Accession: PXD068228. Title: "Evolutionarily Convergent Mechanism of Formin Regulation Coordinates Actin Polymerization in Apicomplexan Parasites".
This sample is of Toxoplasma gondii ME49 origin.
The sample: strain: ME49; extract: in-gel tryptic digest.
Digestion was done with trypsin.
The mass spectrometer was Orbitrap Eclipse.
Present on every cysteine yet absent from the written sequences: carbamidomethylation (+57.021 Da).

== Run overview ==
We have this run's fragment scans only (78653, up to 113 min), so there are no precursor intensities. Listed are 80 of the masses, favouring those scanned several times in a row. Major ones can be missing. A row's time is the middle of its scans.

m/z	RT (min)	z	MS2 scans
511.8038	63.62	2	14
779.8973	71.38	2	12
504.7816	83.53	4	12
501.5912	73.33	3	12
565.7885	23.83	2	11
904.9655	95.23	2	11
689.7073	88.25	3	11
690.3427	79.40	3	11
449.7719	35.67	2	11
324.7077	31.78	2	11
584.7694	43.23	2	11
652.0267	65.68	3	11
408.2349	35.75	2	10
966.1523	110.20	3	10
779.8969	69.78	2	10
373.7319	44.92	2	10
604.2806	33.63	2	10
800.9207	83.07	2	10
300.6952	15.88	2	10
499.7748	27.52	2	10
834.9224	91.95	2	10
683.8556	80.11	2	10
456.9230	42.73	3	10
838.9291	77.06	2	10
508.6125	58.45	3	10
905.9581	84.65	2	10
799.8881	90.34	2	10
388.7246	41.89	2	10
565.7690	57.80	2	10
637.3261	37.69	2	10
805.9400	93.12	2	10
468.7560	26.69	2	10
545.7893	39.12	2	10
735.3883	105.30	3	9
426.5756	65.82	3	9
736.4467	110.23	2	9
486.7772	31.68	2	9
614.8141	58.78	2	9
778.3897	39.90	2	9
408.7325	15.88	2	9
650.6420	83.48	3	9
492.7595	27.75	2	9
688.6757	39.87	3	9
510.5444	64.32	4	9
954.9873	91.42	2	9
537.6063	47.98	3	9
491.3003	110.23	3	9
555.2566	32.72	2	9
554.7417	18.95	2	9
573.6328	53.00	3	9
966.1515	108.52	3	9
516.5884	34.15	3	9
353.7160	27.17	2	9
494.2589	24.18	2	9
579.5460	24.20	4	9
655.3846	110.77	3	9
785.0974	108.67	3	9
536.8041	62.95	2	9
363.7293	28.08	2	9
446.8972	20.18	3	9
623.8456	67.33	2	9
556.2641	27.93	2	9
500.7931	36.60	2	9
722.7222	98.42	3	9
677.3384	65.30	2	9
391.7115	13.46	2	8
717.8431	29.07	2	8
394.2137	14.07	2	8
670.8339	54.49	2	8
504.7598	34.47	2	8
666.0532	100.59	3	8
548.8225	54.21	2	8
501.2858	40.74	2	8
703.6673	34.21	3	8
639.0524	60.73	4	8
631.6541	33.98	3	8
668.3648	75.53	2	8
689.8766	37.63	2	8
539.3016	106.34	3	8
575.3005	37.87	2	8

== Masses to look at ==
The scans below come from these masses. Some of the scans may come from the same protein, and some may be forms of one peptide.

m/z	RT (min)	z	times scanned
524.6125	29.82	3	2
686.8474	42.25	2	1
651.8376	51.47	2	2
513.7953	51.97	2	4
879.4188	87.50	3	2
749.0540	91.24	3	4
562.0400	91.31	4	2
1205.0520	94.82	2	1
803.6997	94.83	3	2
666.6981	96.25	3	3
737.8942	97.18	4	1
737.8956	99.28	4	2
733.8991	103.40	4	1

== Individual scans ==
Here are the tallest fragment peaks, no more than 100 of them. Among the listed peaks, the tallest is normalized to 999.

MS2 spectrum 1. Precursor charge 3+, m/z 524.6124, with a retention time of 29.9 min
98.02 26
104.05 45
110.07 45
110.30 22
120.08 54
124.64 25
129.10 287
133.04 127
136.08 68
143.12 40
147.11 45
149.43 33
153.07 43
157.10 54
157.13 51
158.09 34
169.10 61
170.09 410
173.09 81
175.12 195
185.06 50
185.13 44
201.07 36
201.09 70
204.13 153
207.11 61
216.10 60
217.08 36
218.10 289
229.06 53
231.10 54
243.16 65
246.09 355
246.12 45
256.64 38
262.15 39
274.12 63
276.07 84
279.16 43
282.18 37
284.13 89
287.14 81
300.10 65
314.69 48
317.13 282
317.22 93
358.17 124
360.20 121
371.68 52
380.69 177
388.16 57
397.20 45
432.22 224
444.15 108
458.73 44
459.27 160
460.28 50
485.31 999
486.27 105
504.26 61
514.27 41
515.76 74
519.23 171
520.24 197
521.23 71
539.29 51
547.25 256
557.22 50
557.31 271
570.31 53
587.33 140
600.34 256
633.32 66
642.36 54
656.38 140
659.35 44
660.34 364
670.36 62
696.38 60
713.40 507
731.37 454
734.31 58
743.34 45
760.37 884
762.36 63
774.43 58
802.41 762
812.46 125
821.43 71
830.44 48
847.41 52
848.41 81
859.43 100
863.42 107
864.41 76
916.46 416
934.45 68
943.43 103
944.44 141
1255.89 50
Annotation:
y1-H2O+	129.10
immonium C(cam)	133.04
y1+	147.11
y2+	204.13
y5++	243.16
b6++	279.16
internal-PAL	282.18
internal-DPA	284.13
internal-SQA	287.14
internal-GVC	317.13
y3+	317.22
internal-SQAA	358.17
y7-H2O++	371.68
y7++	380.69
internal-CDPA	444.15
y9++	458.73
y5+	485.31
b5+	486.27
b6-H2O+	539.29
b6+	557.31
y12-H2O++	570.31
y6+	600.34
b7+	656.38
b8-NH3+	696.38
b8+	713.40
y7-NH3+	743.34
y7+	760.37
b9+	812.46
y8+	859.43
y9+	916.46
Proposed sequence: AKSQAAVGVCDPALGK, probability 0.99
From: Nucleolar protein 56 (TGME49_247470, A0A125YGZ7)

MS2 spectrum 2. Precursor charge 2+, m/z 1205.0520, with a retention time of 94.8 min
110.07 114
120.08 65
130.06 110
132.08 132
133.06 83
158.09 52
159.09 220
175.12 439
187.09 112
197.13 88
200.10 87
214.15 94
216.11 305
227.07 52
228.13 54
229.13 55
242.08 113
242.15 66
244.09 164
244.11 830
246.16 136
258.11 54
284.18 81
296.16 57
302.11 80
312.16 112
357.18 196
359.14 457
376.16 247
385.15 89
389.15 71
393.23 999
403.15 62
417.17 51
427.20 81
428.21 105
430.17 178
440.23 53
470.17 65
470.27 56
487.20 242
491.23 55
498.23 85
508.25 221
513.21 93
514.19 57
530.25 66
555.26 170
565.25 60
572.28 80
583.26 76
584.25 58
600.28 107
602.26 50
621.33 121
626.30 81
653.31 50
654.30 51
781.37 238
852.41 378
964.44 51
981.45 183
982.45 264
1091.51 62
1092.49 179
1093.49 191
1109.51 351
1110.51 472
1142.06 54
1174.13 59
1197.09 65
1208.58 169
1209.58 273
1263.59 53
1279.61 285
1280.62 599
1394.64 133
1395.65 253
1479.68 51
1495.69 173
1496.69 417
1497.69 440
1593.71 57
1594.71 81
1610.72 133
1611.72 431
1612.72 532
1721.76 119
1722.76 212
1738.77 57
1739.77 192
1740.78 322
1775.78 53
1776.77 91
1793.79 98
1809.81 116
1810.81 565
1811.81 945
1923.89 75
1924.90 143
Annotation:
immonium F	120.08
y1-NH3+	158.09
immonium W	159.09
y1+	175.12
internal-AQ	200.10
internal-QI-CO	214.15
a2+	216.11
internal-VQ	228.13
y2-NH3+	229.13
internal-QI	242.15
b2+	244.11
y2+	246.16
internal-QE	258.11
internal-WD	302.11
internal-DQI	357.18
b3+	359.14
internal-CLD	389.15
y3+	393.23
internal-DTDA	403.15
internal-DQIA	428.21
internal-WDQ	430.17
b4-NH3+	470.17
b4+	487.20
y4-NH3+	491.23
y4+	508.25
a5+	572.28
b5-NH3+	583.26
b5+	600.28
y5+	621.33
b6-H2O+	653.31
y6+	781.37
y7+	852.41
y8+	981.45
y9+	1109.51
y9+ isotope	1110.51
y10+	1208.58
y11+	1279.61
y12+	1394.64
y13+	1495.69
y14+	1610.72
y15-NH3+	1721.76
y15-NH3+ isotope	1722.76
y15+	1738.77
y16+	1809.81
Proposed sequence: GWDQIAQDTDAVQEACLDFAR, probability 0.90
From: Nucleolar protein 56 (TGME49_247470, A0A125YGZ7)

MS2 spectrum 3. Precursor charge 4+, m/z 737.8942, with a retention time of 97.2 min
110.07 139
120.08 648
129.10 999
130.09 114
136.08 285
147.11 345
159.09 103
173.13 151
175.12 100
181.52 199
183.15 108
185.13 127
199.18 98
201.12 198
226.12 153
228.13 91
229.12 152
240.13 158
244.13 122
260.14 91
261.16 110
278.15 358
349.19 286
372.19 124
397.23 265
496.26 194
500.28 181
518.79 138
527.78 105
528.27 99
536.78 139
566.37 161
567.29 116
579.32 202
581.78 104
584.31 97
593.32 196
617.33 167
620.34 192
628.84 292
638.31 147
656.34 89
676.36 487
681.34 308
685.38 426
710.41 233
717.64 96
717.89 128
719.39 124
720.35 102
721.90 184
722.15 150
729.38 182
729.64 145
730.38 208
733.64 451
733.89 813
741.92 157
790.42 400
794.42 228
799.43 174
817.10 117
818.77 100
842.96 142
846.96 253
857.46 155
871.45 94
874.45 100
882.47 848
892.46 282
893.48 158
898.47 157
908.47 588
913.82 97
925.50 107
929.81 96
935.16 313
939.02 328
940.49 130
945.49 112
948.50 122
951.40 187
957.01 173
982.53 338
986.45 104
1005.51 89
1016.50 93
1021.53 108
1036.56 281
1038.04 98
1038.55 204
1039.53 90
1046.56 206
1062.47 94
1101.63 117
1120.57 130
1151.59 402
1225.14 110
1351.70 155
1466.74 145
Annotation:
b2-H2O++	120.08
y1-H2O+	129.10
y1-NH3+	130.09
y1+	147.11
internal-SI-CO	173.13
internal-IA	185.13
internal-SI	201.12
internal-NI	228.13
internal-LD	229.12
b2-NH3+	240.13
internal-DK	244.13
y2-H2O+	260.14
y2+	278.15
y3+	349.19
b3+	372.19
y4+	496.26
b4+	500.28
y9++	518.79
b9-H2O++	527.78
b9-NH3++	528.27
b9++	536.78
y5+	567.29
b5-H2O+	579.32
b10-H2O++	584.31
b10++	593.32
b11++	628.84
y12++	676.36
y6+	681.34
b12++	685.38
prec-CH4SO++++	721.90
prec-CH4SO++++ isotope	722.15
prec-NH3++++	733.64
prec-NH3++++ isotope	733.89
b13++	741.92
y14++	790.42
y7+	794.42
b14++	799.43
y22+++	817.10
b15++	842.96
y15++	846.96
b7+	857.46
y16++	882.47
y8+	908.47
y17++	939.02
b17-NH3++	948.50
b17++	957.01
y18++	982.53
y9+	1036.56
y19-NH3++	1038.04
y19-NH3++ isotope	1038.55
y19++	1046.56
y10+	1151.59
y22++	1225.14
y12+	1351.70
y13+	1466.74
Proposed sequence: KQDKPIM(+15.99)QSIALLDSLDKNINAFAMK, probability 0.99
From: Nucleolar protein 56 (TGME49_247470, A0A125YGZ7)

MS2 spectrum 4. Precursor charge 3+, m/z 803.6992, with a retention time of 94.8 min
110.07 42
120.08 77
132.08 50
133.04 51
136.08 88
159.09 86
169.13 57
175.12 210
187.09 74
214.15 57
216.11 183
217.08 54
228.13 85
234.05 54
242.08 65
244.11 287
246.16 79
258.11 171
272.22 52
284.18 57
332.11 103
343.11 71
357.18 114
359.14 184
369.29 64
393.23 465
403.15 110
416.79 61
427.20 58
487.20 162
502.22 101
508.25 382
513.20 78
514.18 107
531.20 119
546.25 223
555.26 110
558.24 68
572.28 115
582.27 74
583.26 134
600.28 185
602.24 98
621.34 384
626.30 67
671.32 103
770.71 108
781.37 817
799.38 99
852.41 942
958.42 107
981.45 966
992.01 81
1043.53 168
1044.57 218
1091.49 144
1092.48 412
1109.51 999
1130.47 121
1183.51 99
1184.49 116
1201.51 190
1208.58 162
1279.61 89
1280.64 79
Same neutral mass as scan 2, in a different charge state and at about the same time. Shared peaks include scan 2's y4+, y5+, y6+, y7+, y8+, y9+, y10+ and y11+.
Annotation:
immonium F	120.08
immonium C(cam)	133.04
immonium W	159.09
y1+	175.12
a2+	216.11
internal-DT	217.08
internal-VQ	228.13
b2+	244.11
y2+	246.16
internal-QE	258.11
internal-DTD	332.11
internal-DQI	357.18
b3+	359.14
y3+	393.23
internal-DTDA	403.15
b4+	487.20
y4+	508.25
y9-H2O++	546.25
y9++	555.26
a5+	572.28
b5-H2O+	582.27
b5-NH3+	583.26
b5+	600.28
y5+	621.34
b6+	671.32
y6+	781.37
b7+	799.38
y7+	852.41
y8+	981.45
y9-H2O+	1091.49
y9-NH3+	1092.48
y9+	1109.51
b11-H2O+	1183.51
b11-NH3+	1184.49
b11+	1201.51
y10+	1208.58
y11+	1279.61
Proposed sequence: GWDQIAQDTDAVQEACLDFAR, probability 0.99
From: Nucleolar protein 56 (TGME49_247470, A0A125YGZ7)

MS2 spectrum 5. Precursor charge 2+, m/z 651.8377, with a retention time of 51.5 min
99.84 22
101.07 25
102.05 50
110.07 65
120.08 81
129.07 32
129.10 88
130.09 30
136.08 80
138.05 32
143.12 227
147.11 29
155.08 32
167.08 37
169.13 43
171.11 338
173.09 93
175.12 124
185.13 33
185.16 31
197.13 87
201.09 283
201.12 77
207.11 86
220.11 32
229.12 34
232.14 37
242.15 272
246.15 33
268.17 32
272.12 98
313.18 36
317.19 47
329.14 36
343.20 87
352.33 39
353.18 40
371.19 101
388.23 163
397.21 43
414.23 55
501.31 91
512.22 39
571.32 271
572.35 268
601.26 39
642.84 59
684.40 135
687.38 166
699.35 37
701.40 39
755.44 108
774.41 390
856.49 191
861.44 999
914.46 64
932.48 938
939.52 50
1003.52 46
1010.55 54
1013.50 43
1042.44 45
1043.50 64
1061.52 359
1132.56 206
Annotation:
immonium E	102.05
a2+	143.12
b2+	171.11
internal-AE-CO	173.09
y1+	175.12
internal-LA	185.13
internal-AE	201.09
b3+	242.15
y2+	246.15
internal-AEA	272.12
y3+	317.19
a4+	343.20
b4-H2O+	353.18
b4+	371.19
y4+	388.23
y5+	501.31
y6+	572.35
y7+	687.38
y8+	774.41
y9+	861.44
y10-H2O+	914.46
y10+	932.48
y11-H2O+	1043.50
y11+	1061.52
y12+	1132.56
Proposed sequence: GLAEASSDALAAAR, probability 0.99
From: Der1-like family protein (TGME49_237460, S8G4L3)

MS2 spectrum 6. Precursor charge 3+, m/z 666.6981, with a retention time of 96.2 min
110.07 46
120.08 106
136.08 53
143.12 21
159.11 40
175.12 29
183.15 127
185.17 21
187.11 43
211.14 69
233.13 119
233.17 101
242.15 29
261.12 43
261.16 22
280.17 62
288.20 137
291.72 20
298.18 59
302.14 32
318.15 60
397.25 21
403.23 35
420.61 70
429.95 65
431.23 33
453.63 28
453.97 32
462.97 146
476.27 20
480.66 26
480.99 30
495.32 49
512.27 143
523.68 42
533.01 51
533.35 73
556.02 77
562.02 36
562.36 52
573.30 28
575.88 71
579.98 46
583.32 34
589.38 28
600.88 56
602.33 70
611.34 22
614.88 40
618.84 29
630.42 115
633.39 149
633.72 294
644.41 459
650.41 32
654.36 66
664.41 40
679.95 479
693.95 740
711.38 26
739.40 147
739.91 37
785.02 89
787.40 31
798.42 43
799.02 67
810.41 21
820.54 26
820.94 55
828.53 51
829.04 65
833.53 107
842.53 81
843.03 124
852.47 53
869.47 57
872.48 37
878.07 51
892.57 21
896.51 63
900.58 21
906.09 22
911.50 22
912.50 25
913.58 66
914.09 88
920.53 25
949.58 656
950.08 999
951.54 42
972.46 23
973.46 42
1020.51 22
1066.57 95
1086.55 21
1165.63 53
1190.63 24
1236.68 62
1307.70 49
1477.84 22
Annotation:
immonium H	110.07
immonium F	120.08
immonium Y	136.08
y1+	175.12
a2+	233.17
b2+	261.16
y2+	288.20
y3+	403.23
y8++	476.27
y16+++	579.98
y10++	583.32
y5+	602.33
y11++	618.84
y12++	654.36
y14++	739.40
b15++	798.42
y15++	820.94
y7+	852.47
y16++	869.47
b17++	912.50
y8+	951.54
y9+	1066.57
y10+	1165.63
y11+	1236.68
y12+	1307.70
y14+	1477.84
Proposed sequence: FLPYGLAAVDVLHAQDLR, probability 0.99
From: Der1-like family protein (TGME49_237460, S8G4L3)

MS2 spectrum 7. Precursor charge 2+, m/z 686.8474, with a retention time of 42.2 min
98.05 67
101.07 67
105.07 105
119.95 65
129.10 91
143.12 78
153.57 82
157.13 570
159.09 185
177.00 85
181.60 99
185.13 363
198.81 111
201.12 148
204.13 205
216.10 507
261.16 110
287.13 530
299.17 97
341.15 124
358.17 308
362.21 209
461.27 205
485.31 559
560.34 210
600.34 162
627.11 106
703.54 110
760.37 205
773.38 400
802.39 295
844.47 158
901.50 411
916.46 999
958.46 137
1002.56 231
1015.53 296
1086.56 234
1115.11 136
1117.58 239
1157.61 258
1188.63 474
Relative to scan 1, the neutral mass is about 199.14 Da lighter. Recurring here: that scan's y2+, y5+, y6+, y7+ and y9+. Moved by the same mass: that scan's b5+ to 287.13 (b3+ here), b6+ to 358.17 (b4+ here).
Annotation:
immonium Q	101.07
y1-H2O+	129.10
internal-AL-CO	157.13
internal-AL	185.13
y2+	204.13
b2+	216.10
b3+	287.13
internal-AAVG	299.17
b4-NH3+	341.15
b4+	358.17
y5+	485.31
y6+	600.34
y7+	760.37
y9+	916.46
y10+	1015.53
y11+	1086.56
y12+	1157.61
Proposed sequence: SQAAVGVCDPALGK, probability 0.99
From: Nucleolar protein 56 (TGME49_247470, A0A125YGZ7)

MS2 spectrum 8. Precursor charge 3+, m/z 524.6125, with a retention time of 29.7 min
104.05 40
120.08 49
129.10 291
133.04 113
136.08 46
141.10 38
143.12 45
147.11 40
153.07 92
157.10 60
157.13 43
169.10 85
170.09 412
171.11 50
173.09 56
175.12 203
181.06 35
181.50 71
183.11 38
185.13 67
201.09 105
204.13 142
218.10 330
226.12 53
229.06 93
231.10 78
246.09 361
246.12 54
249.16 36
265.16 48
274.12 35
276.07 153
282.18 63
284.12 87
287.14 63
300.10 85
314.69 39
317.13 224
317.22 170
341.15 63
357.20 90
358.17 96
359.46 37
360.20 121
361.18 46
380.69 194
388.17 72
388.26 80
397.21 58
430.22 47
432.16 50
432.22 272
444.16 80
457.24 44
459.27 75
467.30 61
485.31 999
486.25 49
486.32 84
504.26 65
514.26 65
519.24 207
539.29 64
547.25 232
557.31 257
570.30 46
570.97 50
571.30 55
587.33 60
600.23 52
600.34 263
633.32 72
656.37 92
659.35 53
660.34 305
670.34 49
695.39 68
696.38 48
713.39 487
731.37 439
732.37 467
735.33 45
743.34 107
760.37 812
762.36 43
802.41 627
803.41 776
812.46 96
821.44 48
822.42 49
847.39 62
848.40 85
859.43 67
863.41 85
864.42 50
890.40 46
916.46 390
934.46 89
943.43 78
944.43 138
Same precursor as scan 1 and at about the same time. The peaks in common include scan 1's y2+, y3+, y5+, y6+, y7+, y7++, y8+ and y9+.
Annotation:
y1-H2O+	129.10
immonium C(cam)	133.04
y1+	147.11
b2-NH3+	183.11
y2+	204.13
internal-PAL	282.18
internal-DPA	284.12
internal-SQA	287.14
internal-GVC	317.13
y3+	317.22
b8++	357.20
internal-SQAA	358.17
y7++	380.69
y4+	388.26
internal-DPAL	397.21
y8++	430.22
internal-GVCD	432.16
internal-CDPA	444.16
y5+	485.31
b6-H2O+	539.29
b6+	557.31
y12-H2O++	570.30
y6+	600.34
b7+	656.37
b8-H2O+	695.39
b8-NH3+	696.38
b8+	713.39
y7-NH3+	743.34
y7+	760.37
b9+	812.46
y8+	859.43
y9+	916.46
Proposed sequence: AKSQAAVGVCDPALGK, probability 0.99
From: Nucleolar protein 56 (TGME49_247470, A0A125YGZ7)

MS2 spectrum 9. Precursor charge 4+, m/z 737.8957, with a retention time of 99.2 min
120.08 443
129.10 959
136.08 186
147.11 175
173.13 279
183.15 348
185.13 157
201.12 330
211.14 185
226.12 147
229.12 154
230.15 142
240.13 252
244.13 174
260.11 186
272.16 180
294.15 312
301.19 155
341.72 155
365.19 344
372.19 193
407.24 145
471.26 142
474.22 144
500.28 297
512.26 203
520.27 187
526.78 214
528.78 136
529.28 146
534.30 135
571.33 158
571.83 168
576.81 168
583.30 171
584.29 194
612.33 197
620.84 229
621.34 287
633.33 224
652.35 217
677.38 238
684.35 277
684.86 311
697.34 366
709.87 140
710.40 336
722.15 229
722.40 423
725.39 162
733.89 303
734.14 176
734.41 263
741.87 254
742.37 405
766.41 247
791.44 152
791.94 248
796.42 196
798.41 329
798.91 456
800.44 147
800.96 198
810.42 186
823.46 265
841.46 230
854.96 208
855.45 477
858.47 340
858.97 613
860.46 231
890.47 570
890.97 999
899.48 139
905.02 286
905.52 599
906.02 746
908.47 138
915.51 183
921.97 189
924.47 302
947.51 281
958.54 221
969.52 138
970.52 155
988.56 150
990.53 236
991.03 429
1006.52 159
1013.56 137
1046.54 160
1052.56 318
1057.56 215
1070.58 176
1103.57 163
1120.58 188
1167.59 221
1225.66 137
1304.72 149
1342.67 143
Same precursor as scan 3, but 2 min later. A modification may sit on another residue here, which would move the fragments between the two sites. The peaks in common include scan 3's b3+, b4+ and y1+.
Annotation:
b2-H2O++	120.08
y1-H2O+	129.10
y1+	147.11
y2-CH4SO+	230.15
b2-NH3+	240.13
internal-SIA	272.16
y2+	294.15
y3-CH4SO+	301.19
y3+	365.19
b3+	372.19
internal-LDKN	471.26
b4+	500.28
y4+	512.26
b9-NH3++	520.27
y9++	526.78
b9++	528.78
b9++ isotope	529.28
b10-NH3++	576.81
y5+	583.30
y10++	584.29
b11-NH3++	612.33
b11++	620.84
b11++ isotope	621.34
y6-CH4SO+	633.33
y12-CH4SO++	652.35
b12++	677.38
y12++	684.35
y12++ isotope	684.86
y6+	697.34
y13-CH4SO++	709.87
y13++	741.87
y13++ isotope	742.37
y14-CH4SO++	766.41
b14++	791.44
b14++ isotope	791.94
y14++	798.41
y14++ isotope	798.91
y7+	810.42
b7-H2O+	823.46
b7+	841.46
y15++	854.96
y16-CH4SO++	858.47
y16-CH4SO++ isotope	858.97
y8-CH4SO+	860.46
y16++	890.47
y16++ isotope	890.97
y8+	924.47
y18-CH4SO++	958.54
b8+	969.52
b8+ isotope	970.52
y9-CH4SO+	988.56
y18++	990.53
y18++ isotope	991.03
y9+	1052.56
y10+	1167.59
Proposed sequence: KQDKPIMQSIALLDSLDKNINAFAM(+15.99)K, probability 0.99
From: Nucleolar protein 56 (TGME49_247470, A0A125YGZ7)

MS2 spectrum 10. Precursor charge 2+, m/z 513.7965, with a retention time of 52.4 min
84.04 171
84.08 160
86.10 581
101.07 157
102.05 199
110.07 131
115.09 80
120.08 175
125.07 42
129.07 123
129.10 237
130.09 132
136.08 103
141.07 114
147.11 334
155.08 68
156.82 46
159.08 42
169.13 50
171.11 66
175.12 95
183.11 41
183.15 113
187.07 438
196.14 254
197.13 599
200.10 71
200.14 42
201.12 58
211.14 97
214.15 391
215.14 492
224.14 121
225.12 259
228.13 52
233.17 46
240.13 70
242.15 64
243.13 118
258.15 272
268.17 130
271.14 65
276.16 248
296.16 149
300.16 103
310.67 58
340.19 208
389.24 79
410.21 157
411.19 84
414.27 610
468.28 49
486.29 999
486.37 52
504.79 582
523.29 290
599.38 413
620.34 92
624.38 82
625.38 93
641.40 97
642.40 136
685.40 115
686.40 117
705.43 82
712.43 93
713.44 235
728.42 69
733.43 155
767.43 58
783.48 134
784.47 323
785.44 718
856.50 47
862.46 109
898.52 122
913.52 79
Annotation:
immonium E-H2O	84.04
immonium K-NH3	84.08
immonium L/I	86.10
a1+	101.07
immonium E	102.05
y1-H2O+	129.10
y1-NH3+	130.09
y1+	147.11
internal-GE-CO	159.08
internal-LG	171.11
internal-LP-CO	183.15
internal-GE	187.07
internal-LP	211.14
a2+	214.15
b2-H2O+	224.14
b2-NH3+	225.12
b2+	242.15
y2-H2O+	258.15
y2+	276.16
internal-LGE	300.16
internal-ELP	340.19
y3+	389.24
b4-H2O+	410.21
b4-NH3+	411.19
y4-H2O+	468.28
y4+	486.29
prec-H2O++	504.79
b5-H2O+	523.29
y5+	599.38
b6-H2O+	620.34
y6+	728.42
b7-H2O+	733.43
y7-H2O+	767.43
y7+	785.44
b8-H2O+	862.46
y8+	898.52
Proposed sequence: QLGELPIEK, probability 0.99
From: Nucleolar protein 56 (TGME49_247470, A0A125YGZ7)
Probable second peptide in the scan: ELAAQVPGLK (2+, m/z 513.30): b2+ 243.13, y4+ 414.27, y6+ 641.40, y7+ 712.43, y8+ 783.48

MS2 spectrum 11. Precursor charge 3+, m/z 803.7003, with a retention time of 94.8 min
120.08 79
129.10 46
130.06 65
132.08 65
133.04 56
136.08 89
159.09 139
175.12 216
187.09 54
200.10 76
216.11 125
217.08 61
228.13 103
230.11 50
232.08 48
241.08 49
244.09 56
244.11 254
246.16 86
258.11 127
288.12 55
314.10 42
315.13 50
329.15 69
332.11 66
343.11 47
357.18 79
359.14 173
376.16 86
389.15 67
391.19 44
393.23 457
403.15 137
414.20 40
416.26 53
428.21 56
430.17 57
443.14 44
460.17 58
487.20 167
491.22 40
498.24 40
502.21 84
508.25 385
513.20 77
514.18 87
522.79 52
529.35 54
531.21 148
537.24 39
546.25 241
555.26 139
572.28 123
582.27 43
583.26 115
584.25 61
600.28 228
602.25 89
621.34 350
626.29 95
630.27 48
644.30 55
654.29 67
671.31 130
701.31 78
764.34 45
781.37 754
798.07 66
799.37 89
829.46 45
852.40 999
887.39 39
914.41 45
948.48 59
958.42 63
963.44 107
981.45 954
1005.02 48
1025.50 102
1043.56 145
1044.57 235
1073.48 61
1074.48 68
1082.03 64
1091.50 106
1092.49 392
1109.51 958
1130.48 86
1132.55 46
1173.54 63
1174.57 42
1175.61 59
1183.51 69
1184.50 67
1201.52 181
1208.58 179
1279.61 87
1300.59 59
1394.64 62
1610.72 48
The same precursor as scan 4 and at about the same time. The peaks in common include scan 4's y5+, y6+, y7+, y8+, y9+, y9++, y10+ and y11+.
Annotation:
immonium F	120.08
immonium C(cam)	133.04
immonium W	159.09
y1+	175.12
internal-AQ	200.10
a2+	216.11
internal-DT	217.08
internal-VQ	228.13
internal-QE-CO	230.11
internal-AC	232.08
b2+	244.11
y2+	246.16
internal-QE	258.11
internal-TDA	288.12
internal-DTD-H2O	314.10
internal-AQD	315.13
internal-QEA	329.15
internal-DTD	332.11
internal-DQI	357.18
b3+	359.14
internal-CLD	389.15
y6++	391.19
y3+	393.23
internal-DTDA	403.15
internal-DAVQ	414.20
internal-DQIA	428.21
internal-WDQ	430.17
b4+	487.20
y8++	491.22
y4+	508.25
y9-H2O++	546.25
y9++	555.26
a5+	572.28
b5-H2O+	582.27
b5-NH3+	583.26
b5+	600.28
y5+	621.34
b6-NH3+	654.29
b6+	671.31
y6-NH3+	764.34
y6+	781.37
b7+	799.37
y7+	852.40
b8+	914.41
y8-H2O+	963.44
y8+	981.45
y9-H2O+	1091.50
y9-NH3+	1092.49
y9+	1109.51
b10+	1130.48
b11-H2O+	1183.51
b11+	1201.52
y10+	1208.58
y11+	1279.61
b12+	1300.59
y12+	1394.64
y14+	1610.72
Proposed sequence: GWDQIAQDTDAVQEACLDFAR, probability 0.99
From: Nucleolar protein 56 (TGME49_247470, A0A125YGZ7)

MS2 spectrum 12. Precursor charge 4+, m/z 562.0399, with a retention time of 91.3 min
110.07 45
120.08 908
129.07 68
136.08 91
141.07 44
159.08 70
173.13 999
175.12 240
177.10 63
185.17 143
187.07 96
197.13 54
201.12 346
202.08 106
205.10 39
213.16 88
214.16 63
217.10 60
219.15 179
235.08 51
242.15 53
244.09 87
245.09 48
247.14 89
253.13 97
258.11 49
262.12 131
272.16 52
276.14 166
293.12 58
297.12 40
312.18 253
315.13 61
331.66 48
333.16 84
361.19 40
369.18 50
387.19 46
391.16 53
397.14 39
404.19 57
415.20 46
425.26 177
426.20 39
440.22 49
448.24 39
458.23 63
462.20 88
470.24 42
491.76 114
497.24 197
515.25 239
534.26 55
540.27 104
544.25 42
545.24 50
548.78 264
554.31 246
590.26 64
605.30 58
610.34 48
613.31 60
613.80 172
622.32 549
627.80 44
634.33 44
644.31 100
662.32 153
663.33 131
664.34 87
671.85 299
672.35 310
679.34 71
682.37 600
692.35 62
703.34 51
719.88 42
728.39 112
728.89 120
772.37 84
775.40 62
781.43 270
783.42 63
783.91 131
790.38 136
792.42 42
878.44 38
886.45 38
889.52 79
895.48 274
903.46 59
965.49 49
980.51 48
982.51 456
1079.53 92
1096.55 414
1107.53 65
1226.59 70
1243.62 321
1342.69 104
Annotation:
immonium H	110.07
immonium F	120.08
internal-AG	129.07
internal-AD-CO	159.08
a2+	173.13
y1+	175.12
internal-GF-CO	177.10
internal-IV-CO	185.17
internal-AD	187.07
b2+	201.12
internal-NS	202.08
internal-GF	205.10
internal-IV	213.16
internal-QI-CO	214.16
internal-VF-CO	219.15
internal-QI	242.15
internal-DAG	244.09
internal-VF	247.14
internal-QE	258.11
internal-FN	262.12
b3+	272.16
internal-FQ	276.14
y2+	312.18
internal-ADAG	315.13
internal-GFQ	333.16
internal-VFN	361.19
b4-H2O+	369.18
b4+	387.19
internal-DAGF	391.16
internal-AGFQ	404.19
internal-NSNV	415.20
y3+	425.26
b5-H2O+	440.22
y7++	448.24
b5+	458.23
y8++	491.76
b6-H2O+	497.24
b6+	515.25
y9-NH3++	540.27
y9++	548.78
y4+	554.31
y10-H2O++	613.31
y10-NH3++	613.80
y10++	622.32
a7+	634.33
b7-H2O+	644.31
b7+	662.32
y11-NH3++	663.33
y11++	671.85
y11++ isotope	672.35
y5+	682.37
y12-NH3++	719.88
y12++	728.39
y12++ isotope	728.89
b8-H2O+	772.37
y6+	781.43
y13-H2O++	783.42
y13-NH3++	783.91
b8+	790.38
y13++	792.42
y7-NH3+	878.44
y7+	895.48
b9+	903.46
y8-NH3+	965.49
y8+	982.51
y9-NH3+	1079.53
y9+	1096.55
y10-NH3+	1226.59
y10+	1243.62
y11+	1342.69
Proposed sequence: SLADAGFQIVFNSNVQELHR, probability 0.99
From: Nucleolar protein 56 (TGME49_247470, A0A125YGZ7)

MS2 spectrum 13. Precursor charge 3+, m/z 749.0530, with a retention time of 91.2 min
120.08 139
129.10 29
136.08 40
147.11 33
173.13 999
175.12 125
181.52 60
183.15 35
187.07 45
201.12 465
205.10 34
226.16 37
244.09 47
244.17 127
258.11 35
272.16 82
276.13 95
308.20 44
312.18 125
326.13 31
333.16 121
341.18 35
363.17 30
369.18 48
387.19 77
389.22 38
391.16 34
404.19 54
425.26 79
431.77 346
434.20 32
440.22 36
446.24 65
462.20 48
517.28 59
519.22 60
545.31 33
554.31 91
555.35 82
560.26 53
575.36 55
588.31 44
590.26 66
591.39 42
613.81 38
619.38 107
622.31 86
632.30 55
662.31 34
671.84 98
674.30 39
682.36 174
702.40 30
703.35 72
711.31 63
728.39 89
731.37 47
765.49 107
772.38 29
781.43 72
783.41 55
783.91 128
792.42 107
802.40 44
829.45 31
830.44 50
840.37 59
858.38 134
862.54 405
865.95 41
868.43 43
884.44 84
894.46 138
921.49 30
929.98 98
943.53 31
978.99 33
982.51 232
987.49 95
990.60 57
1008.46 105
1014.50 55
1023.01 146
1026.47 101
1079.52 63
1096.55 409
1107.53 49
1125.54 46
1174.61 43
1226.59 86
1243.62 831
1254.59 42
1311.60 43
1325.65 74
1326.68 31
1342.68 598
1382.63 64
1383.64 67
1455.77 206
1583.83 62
Same neutral mass as scan 12, in a different charge state and at about the same time. The peaks in common include that scan's y8+, y9+, y10+, y10++, y11+, y11++, y12++ and y13++.
Annotation:
immonium F	120.08
a2+	173.13
y1+	175.12
internal-AD	187.07
b2+	201.12
internal-GF	205.10
internal-DAG	244.09
a3+	244.17
internal-QE	258.11
b3+	272.16
internal-FQ	276.13
y2+	312.18
internal-GFQ	333.16
b4-H2O+	369.18
b4+	387.19
internal-FQI	389.22
internal-DAGF	391.16
internal-AGFQ	404.19
y3+	425.26
b5-H2O+	440.22
internal-GFQI	446.24
y4+	554.31
y10++	622.31
b7+	662.31
y11++	671.84
y5+	682.36
y12++	728.39
y6+	781.43
y13-H2O++	783.41
y13-NH3++	783.91
y13++	792.42
y14++	865.95
y15++	894.46
y16++	929.98
y8+	982.51
y17++	987.49
y18-NH3++	1014.50
y18++	1023.01
y9-NH3+	1079.52
y9+	1096.55
y10-NH3+	1226.59
y10+	1243.62
y11-NH3+	1325.65
y11+	1342.68
y12+	1455.77
y13+	1583.83
Proposed sequence: SLADAGFQIVFNSNVQELHR, probability 0.99
From: Nucleolar protein 56 (TGME49_247470, A0A125YGZ7)

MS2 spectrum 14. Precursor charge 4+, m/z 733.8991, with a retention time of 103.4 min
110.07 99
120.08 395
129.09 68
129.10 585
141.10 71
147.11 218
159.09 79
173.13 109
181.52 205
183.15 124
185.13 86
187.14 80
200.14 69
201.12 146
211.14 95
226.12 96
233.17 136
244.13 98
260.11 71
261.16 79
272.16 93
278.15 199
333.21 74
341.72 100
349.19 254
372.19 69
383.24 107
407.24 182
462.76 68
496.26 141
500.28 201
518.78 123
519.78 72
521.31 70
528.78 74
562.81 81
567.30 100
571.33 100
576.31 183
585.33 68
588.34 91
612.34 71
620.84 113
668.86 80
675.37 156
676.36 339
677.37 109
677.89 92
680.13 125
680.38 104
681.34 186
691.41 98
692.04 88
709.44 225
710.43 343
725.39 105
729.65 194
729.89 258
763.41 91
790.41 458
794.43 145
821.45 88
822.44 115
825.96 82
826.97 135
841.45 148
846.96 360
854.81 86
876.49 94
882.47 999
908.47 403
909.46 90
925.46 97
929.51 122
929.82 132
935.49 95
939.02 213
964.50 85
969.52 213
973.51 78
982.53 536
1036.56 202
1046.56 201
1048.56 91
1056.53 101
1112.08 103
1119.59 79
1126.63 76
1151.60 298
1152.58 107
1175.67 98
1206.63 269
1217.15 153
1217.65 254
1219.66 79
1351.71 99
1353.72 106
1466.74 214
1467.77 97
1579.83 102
Compared with scan 3, the neutral mass is about 15.98 Da lighter. Shared peaks include scan 3's y12++, y13+, y14++, y15++, y16++, y17++, y18++ and y19++. Moved by the same mass, divided by the ion's charge: that scan's b9++ to 528.78, b11++ to 620.84, b12++ to 677.37, y22++ to 1217.15.
Annotation:
b2-H2O++	120.08
y1-H2O+	129.10
y1+	147.11
internal-SI-CO	173.13
internal-PI-CO	183.15
internal-IA	185.13
internal-SI	201.12
internal-PI	211.14
internal-DK	244.13
internal-MQ	260.11
internal-SIA	272.16
y2+	278.15
y3+	349.19
b3+	372.19
y4+	496.26
b4+	500.28
y9++	518.78
b9-H2O++	519.78
b9++	528.78
y5+	567.30
y10++	576.31
b11-NH3++	612.34
b11++	620.84
b12-NH3++	668.86
y12++	676.36
b12++	677.37
y6+	681.34
b6+	710.43
prec-NH3++++	729.65
prec-NH3++++ isotope	729.89
y14++	790.41
y7+	794.43
b15-H2O++	825.96
b7+	841.45
y15++	846.96
y16++	882.47
y8+	908.47
b25+++	929.51
y25+++	935.49
y17++	939.02
b8+	969.52
y18-H2O++	973.51
y18++	982.53
y9+	1036.56
y19++	1046.56
y20++	1112.08
b20++	1126.63
y10+	1151.60
y22++	1217.15
y22++ isotope	1217.65
y12+	1351.71
y13+	1466.74
y14+	1579.83
Proposed sequence: KQDKPIMQSIALLDSLDKNINAFAMK, probability 0.98
From: Nucleolar protein 56 (TGME49_247470, A0A125YGZ7)

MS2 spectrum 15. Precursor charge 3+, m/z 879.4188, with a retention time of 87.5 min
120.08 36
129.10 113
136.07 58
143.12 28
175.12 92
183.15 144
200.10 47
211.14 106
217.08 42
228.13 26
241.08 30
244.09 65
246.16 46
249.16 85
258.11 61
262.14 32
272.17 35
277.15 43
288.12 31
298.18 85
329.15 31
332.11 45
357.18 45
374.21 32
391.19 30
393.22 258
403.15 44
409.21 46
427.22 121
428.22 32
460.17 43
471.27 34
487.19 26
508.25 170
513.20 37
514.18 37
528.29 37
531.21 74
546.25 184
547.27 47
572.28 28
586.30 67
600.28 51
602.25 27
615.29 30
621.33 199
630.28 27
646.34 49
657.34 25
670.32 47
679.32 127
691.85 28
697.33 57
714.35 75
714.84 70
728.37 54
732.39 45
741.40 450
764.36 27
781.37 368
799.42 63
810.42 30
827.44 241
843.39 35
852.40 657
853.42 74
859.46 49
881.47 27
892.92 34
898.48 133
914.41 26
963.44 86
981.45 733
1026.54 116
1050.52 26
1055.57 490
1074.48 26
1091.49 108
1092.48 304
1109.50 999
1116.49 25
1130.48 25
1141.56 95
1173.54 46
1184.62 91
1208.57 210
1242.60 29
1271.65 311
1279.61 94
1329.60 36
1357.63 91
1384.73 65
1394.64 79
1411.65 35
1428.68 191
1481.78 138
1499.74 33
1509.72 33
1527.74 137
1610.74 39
Relative to scan 2, this peptide measures about 227.15 Da heavier. The peaks in common include scan 2's y5+, y6+, y7+, y8+, y9+, y10+, y11+ and y12+. Shifted by that mass: that scan's b4+ to 714.35 (b6+ here), b5+ to 827.44 (b7+ here).
Annotation:
immonium F	120.08
y1+	175.12
internal-AQ	200.10
b2-NH3+	211.14
internal-DT	217.08
internal-VQ	228.13
internal-DQ	244.09
y2+	246.16
internal-QE	258.11
internal-TDA	288.12
internal-QEA	329.15
internal-DTD	332.11
internal-DQI	357.18
y6++	391.19
y3+	393.22
internal-DTDA	403.15
internal-DQIA	428.22
b4+	471.27
internal-GWDQ	487.19
y4+	508.25
y9-H2O++	546.25
b5+	586.30
y5+	621.33
b12-H2O++	670.32
b12++	679.32
b6-NH3+	697.33
b6+	714.35
b13++	714.84
y6+	781.37
b7-NH3+	810.42
b7+	827.44
y7+	852.40
b16++	892.92
b8+	898.48
y8-H2O+	963.44
y8+	981.45
b9+	1026.54
y19-H2O++	1074.48
y9-H2O+	1091.49
y9-NH3+	1092.48
y9+	1109.50
b10+	1141.56
y10+	1208.57
b11+	1242.60
y11+	1279.61
b12+	1357.63
y12+	1394.64
b13-NH3+	1411.65
b13+	1428.68
a14+	1499.74
b14-H2O+	1509.72
b14+	1527.74
Proposed sequence: VKGWDQIAQDTDAVQEACLDFAR, probability 0.99
From: Nucleolar protein 56 (TGME49_247470, A0A125YGZ7)
Probable second peptide in the scan: YLPLSEPVNVVDAVDK (2+, m/z 879.47): y2+ 262.14, b2+ 277.15, b3+ 374.21, y5+ 547.27, y6+ 646.34, y8+ 859.46, y10+ 1055.57, y11+ 1184.62, y12+ 1271.65, y13+ 1384.73, y14+ 1481.78

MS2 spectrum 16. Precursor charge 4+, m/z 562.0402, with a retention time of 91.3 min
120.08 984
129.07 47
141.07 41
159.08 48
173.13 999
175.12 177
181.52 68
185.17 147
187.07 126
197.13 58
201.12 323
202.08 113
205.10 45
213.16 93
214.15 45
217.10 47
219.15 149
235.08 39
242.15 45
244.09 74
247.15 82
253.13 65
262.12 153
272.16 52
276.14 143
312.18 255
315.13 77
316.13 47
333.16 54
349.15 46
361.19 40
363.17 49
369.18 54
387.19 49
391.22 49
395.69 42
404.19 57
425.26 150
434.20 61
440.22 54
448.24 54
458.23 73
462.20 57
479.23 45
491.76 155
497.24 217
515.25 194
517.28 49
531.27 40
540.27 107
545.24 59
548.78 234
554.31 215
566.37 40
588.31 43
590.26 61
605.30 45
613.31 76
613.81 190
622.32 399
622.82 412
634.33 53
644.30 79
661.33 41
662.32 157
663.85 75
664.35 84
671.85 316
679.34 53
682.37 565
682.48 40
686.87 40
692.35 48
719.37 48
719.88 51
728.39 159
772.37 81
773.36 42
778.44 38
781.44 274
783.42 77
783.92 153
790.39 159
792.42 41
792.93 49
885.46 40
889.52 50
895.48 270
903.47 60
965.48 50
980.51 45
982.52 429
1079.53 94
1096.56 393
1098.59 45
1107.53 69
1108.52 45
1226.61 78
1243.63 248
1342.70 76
The same precursor as scan 12 and at about the same time. The peaks in common include that scan's y9+, y9++, y10+, y10++, y11+, y11++, y12++ and y13++.
Annotation:
immonium F	120.08
internal-AD-CO	159.08
a2+	173.13
y1+	175.12
internal-IV-CO	185.17
internal-AD	187.07
b2+	201.12
internal-NS	202.08
internal-GF	205.10
internal-IV	213.16
internal-QI-CO	214.15
internal-VF-CO	219.15
internal-QI	242.15
internal-DAG	244.09
internal-VF	247.15
internal-FN	262.12
b3+	272.16
internal-FQ	276.14
y2+	312.18
internal-ADAG	315.13
internal-NSN	316.13
internal-GFQ	333.16
internal-FNS	349.15
internal-VFN	361.19
b4-H2O+	369.18
b4+	387.19
y6++	391.22
internal-AGFQ	404.19
y3+	425.26
b5-H2O+	440.22
y7++	448.24
b5+	458.23
y8++	491.76
b6-H2O+	497.24
b6+	515.25
y9-NH3++	540.27
y9++	548.78
y4+	554.31
y10-H2O++	613.31
y10-NH3++	613.81
y10++	622.32
y10++ isotope	622.82
a7+	634.33
b7-H2O+	644.30
b7+	662.32
y11++	671.85
y5+	682.37
y12-NH3++	719.88
y12++	728.39
b8-H2O+	772.37
b8-NH3+	773.36
y6+	781.44
y13-H2O++	783.42
y13-NH3++	783.92
b8+	790.39
y13++	792.42
b9-H2O+	885.46
y7+	895.48
b9+	903.47
y8-NH3+	965.48
y8+	982.52
y9-NH3+	1079.53
y9+	1096.56
y10-NH3+	1226.61
y10+	1243.63
y11+	1342.70
Proposed sequence: SLADAGFQIVFNSNVQELHR, probability 0.99
From: Nucleolar protein 56 (TGME49_247470, A0A125YGZ7)

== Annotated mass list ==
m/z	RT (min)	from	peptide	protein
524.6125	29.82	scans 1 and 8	AKSQAAVGVCDPALGK	Nucleolar protein 56 (A0A125YGZ7)
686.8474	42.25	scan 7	SQAAVGVCDPALGK	Nucleolar protein 56 (A0A125YGZ7)
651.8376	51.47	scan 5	GLAEASSDALAAAR	Der1-like family protein (S8G4L3)
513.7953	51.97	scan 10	QLGELPIEK	Nucleolar protein 56 (A0A125YGZ7)
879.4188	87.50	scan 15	VKGWDQIAQDTDAVQEACLDFAR	Nucleolar protein 56 (A0A125YGZ7)
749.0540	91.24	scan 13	SLADAGFQIVFNSNVQELHR	Nucleolar protein 56 (A0A125YGZ7)
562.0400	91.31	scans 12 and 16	SLADAGFQIVFNSNVQELHR	Nucleolar protein 56 (A0A125YGZ7)
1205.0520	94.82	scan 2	GWDQIAQDTDAVQEACLDFAR	Nucleolar protein 56 (A0A125YGZ7)
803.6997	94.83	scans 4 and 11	GWDQIAQDTDAVQEACLDFAR	Nucleolar protein 56 (A0A125YGZ7)
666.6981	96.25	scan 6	FLPYGLAAVDVLHAQDLR	Der1-like family protein (S8G4L3)
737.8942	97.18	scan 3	KQDKPIM(+15.99)QSIALLDSLDKNINAFAMK	Nucleolar protein 56 (A0A125YGZ7)
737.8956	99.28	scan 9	KQDKPIMQSIALLDSLDKNINAFAM(+15.99)K	Nucleolar protein 56 (A0A125YGZ7)
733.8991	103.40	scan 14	KQDKPIMQSIALLDSLDKNINAFAMK	Nucleolar protein 56 (A0A125YGZ7)

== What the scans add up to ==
- Scans 1, 2, 3, 4, 7, 8, 9, 10, 11, 12, 13, 14, 15 and 16: 7 peptides of Nucleolar protein 56 (TGME49_247470, A0A125YGZ7). These scans cover residues 21-43, 104-139, 151-159 and 179-204 of its 536 residues.
- Scans 5 and 6: 2 peptides of Der1-like family protein (TGME49_237460, S8G4L3). These scans cover residues 574-587 and 647-664 of its 720 residues.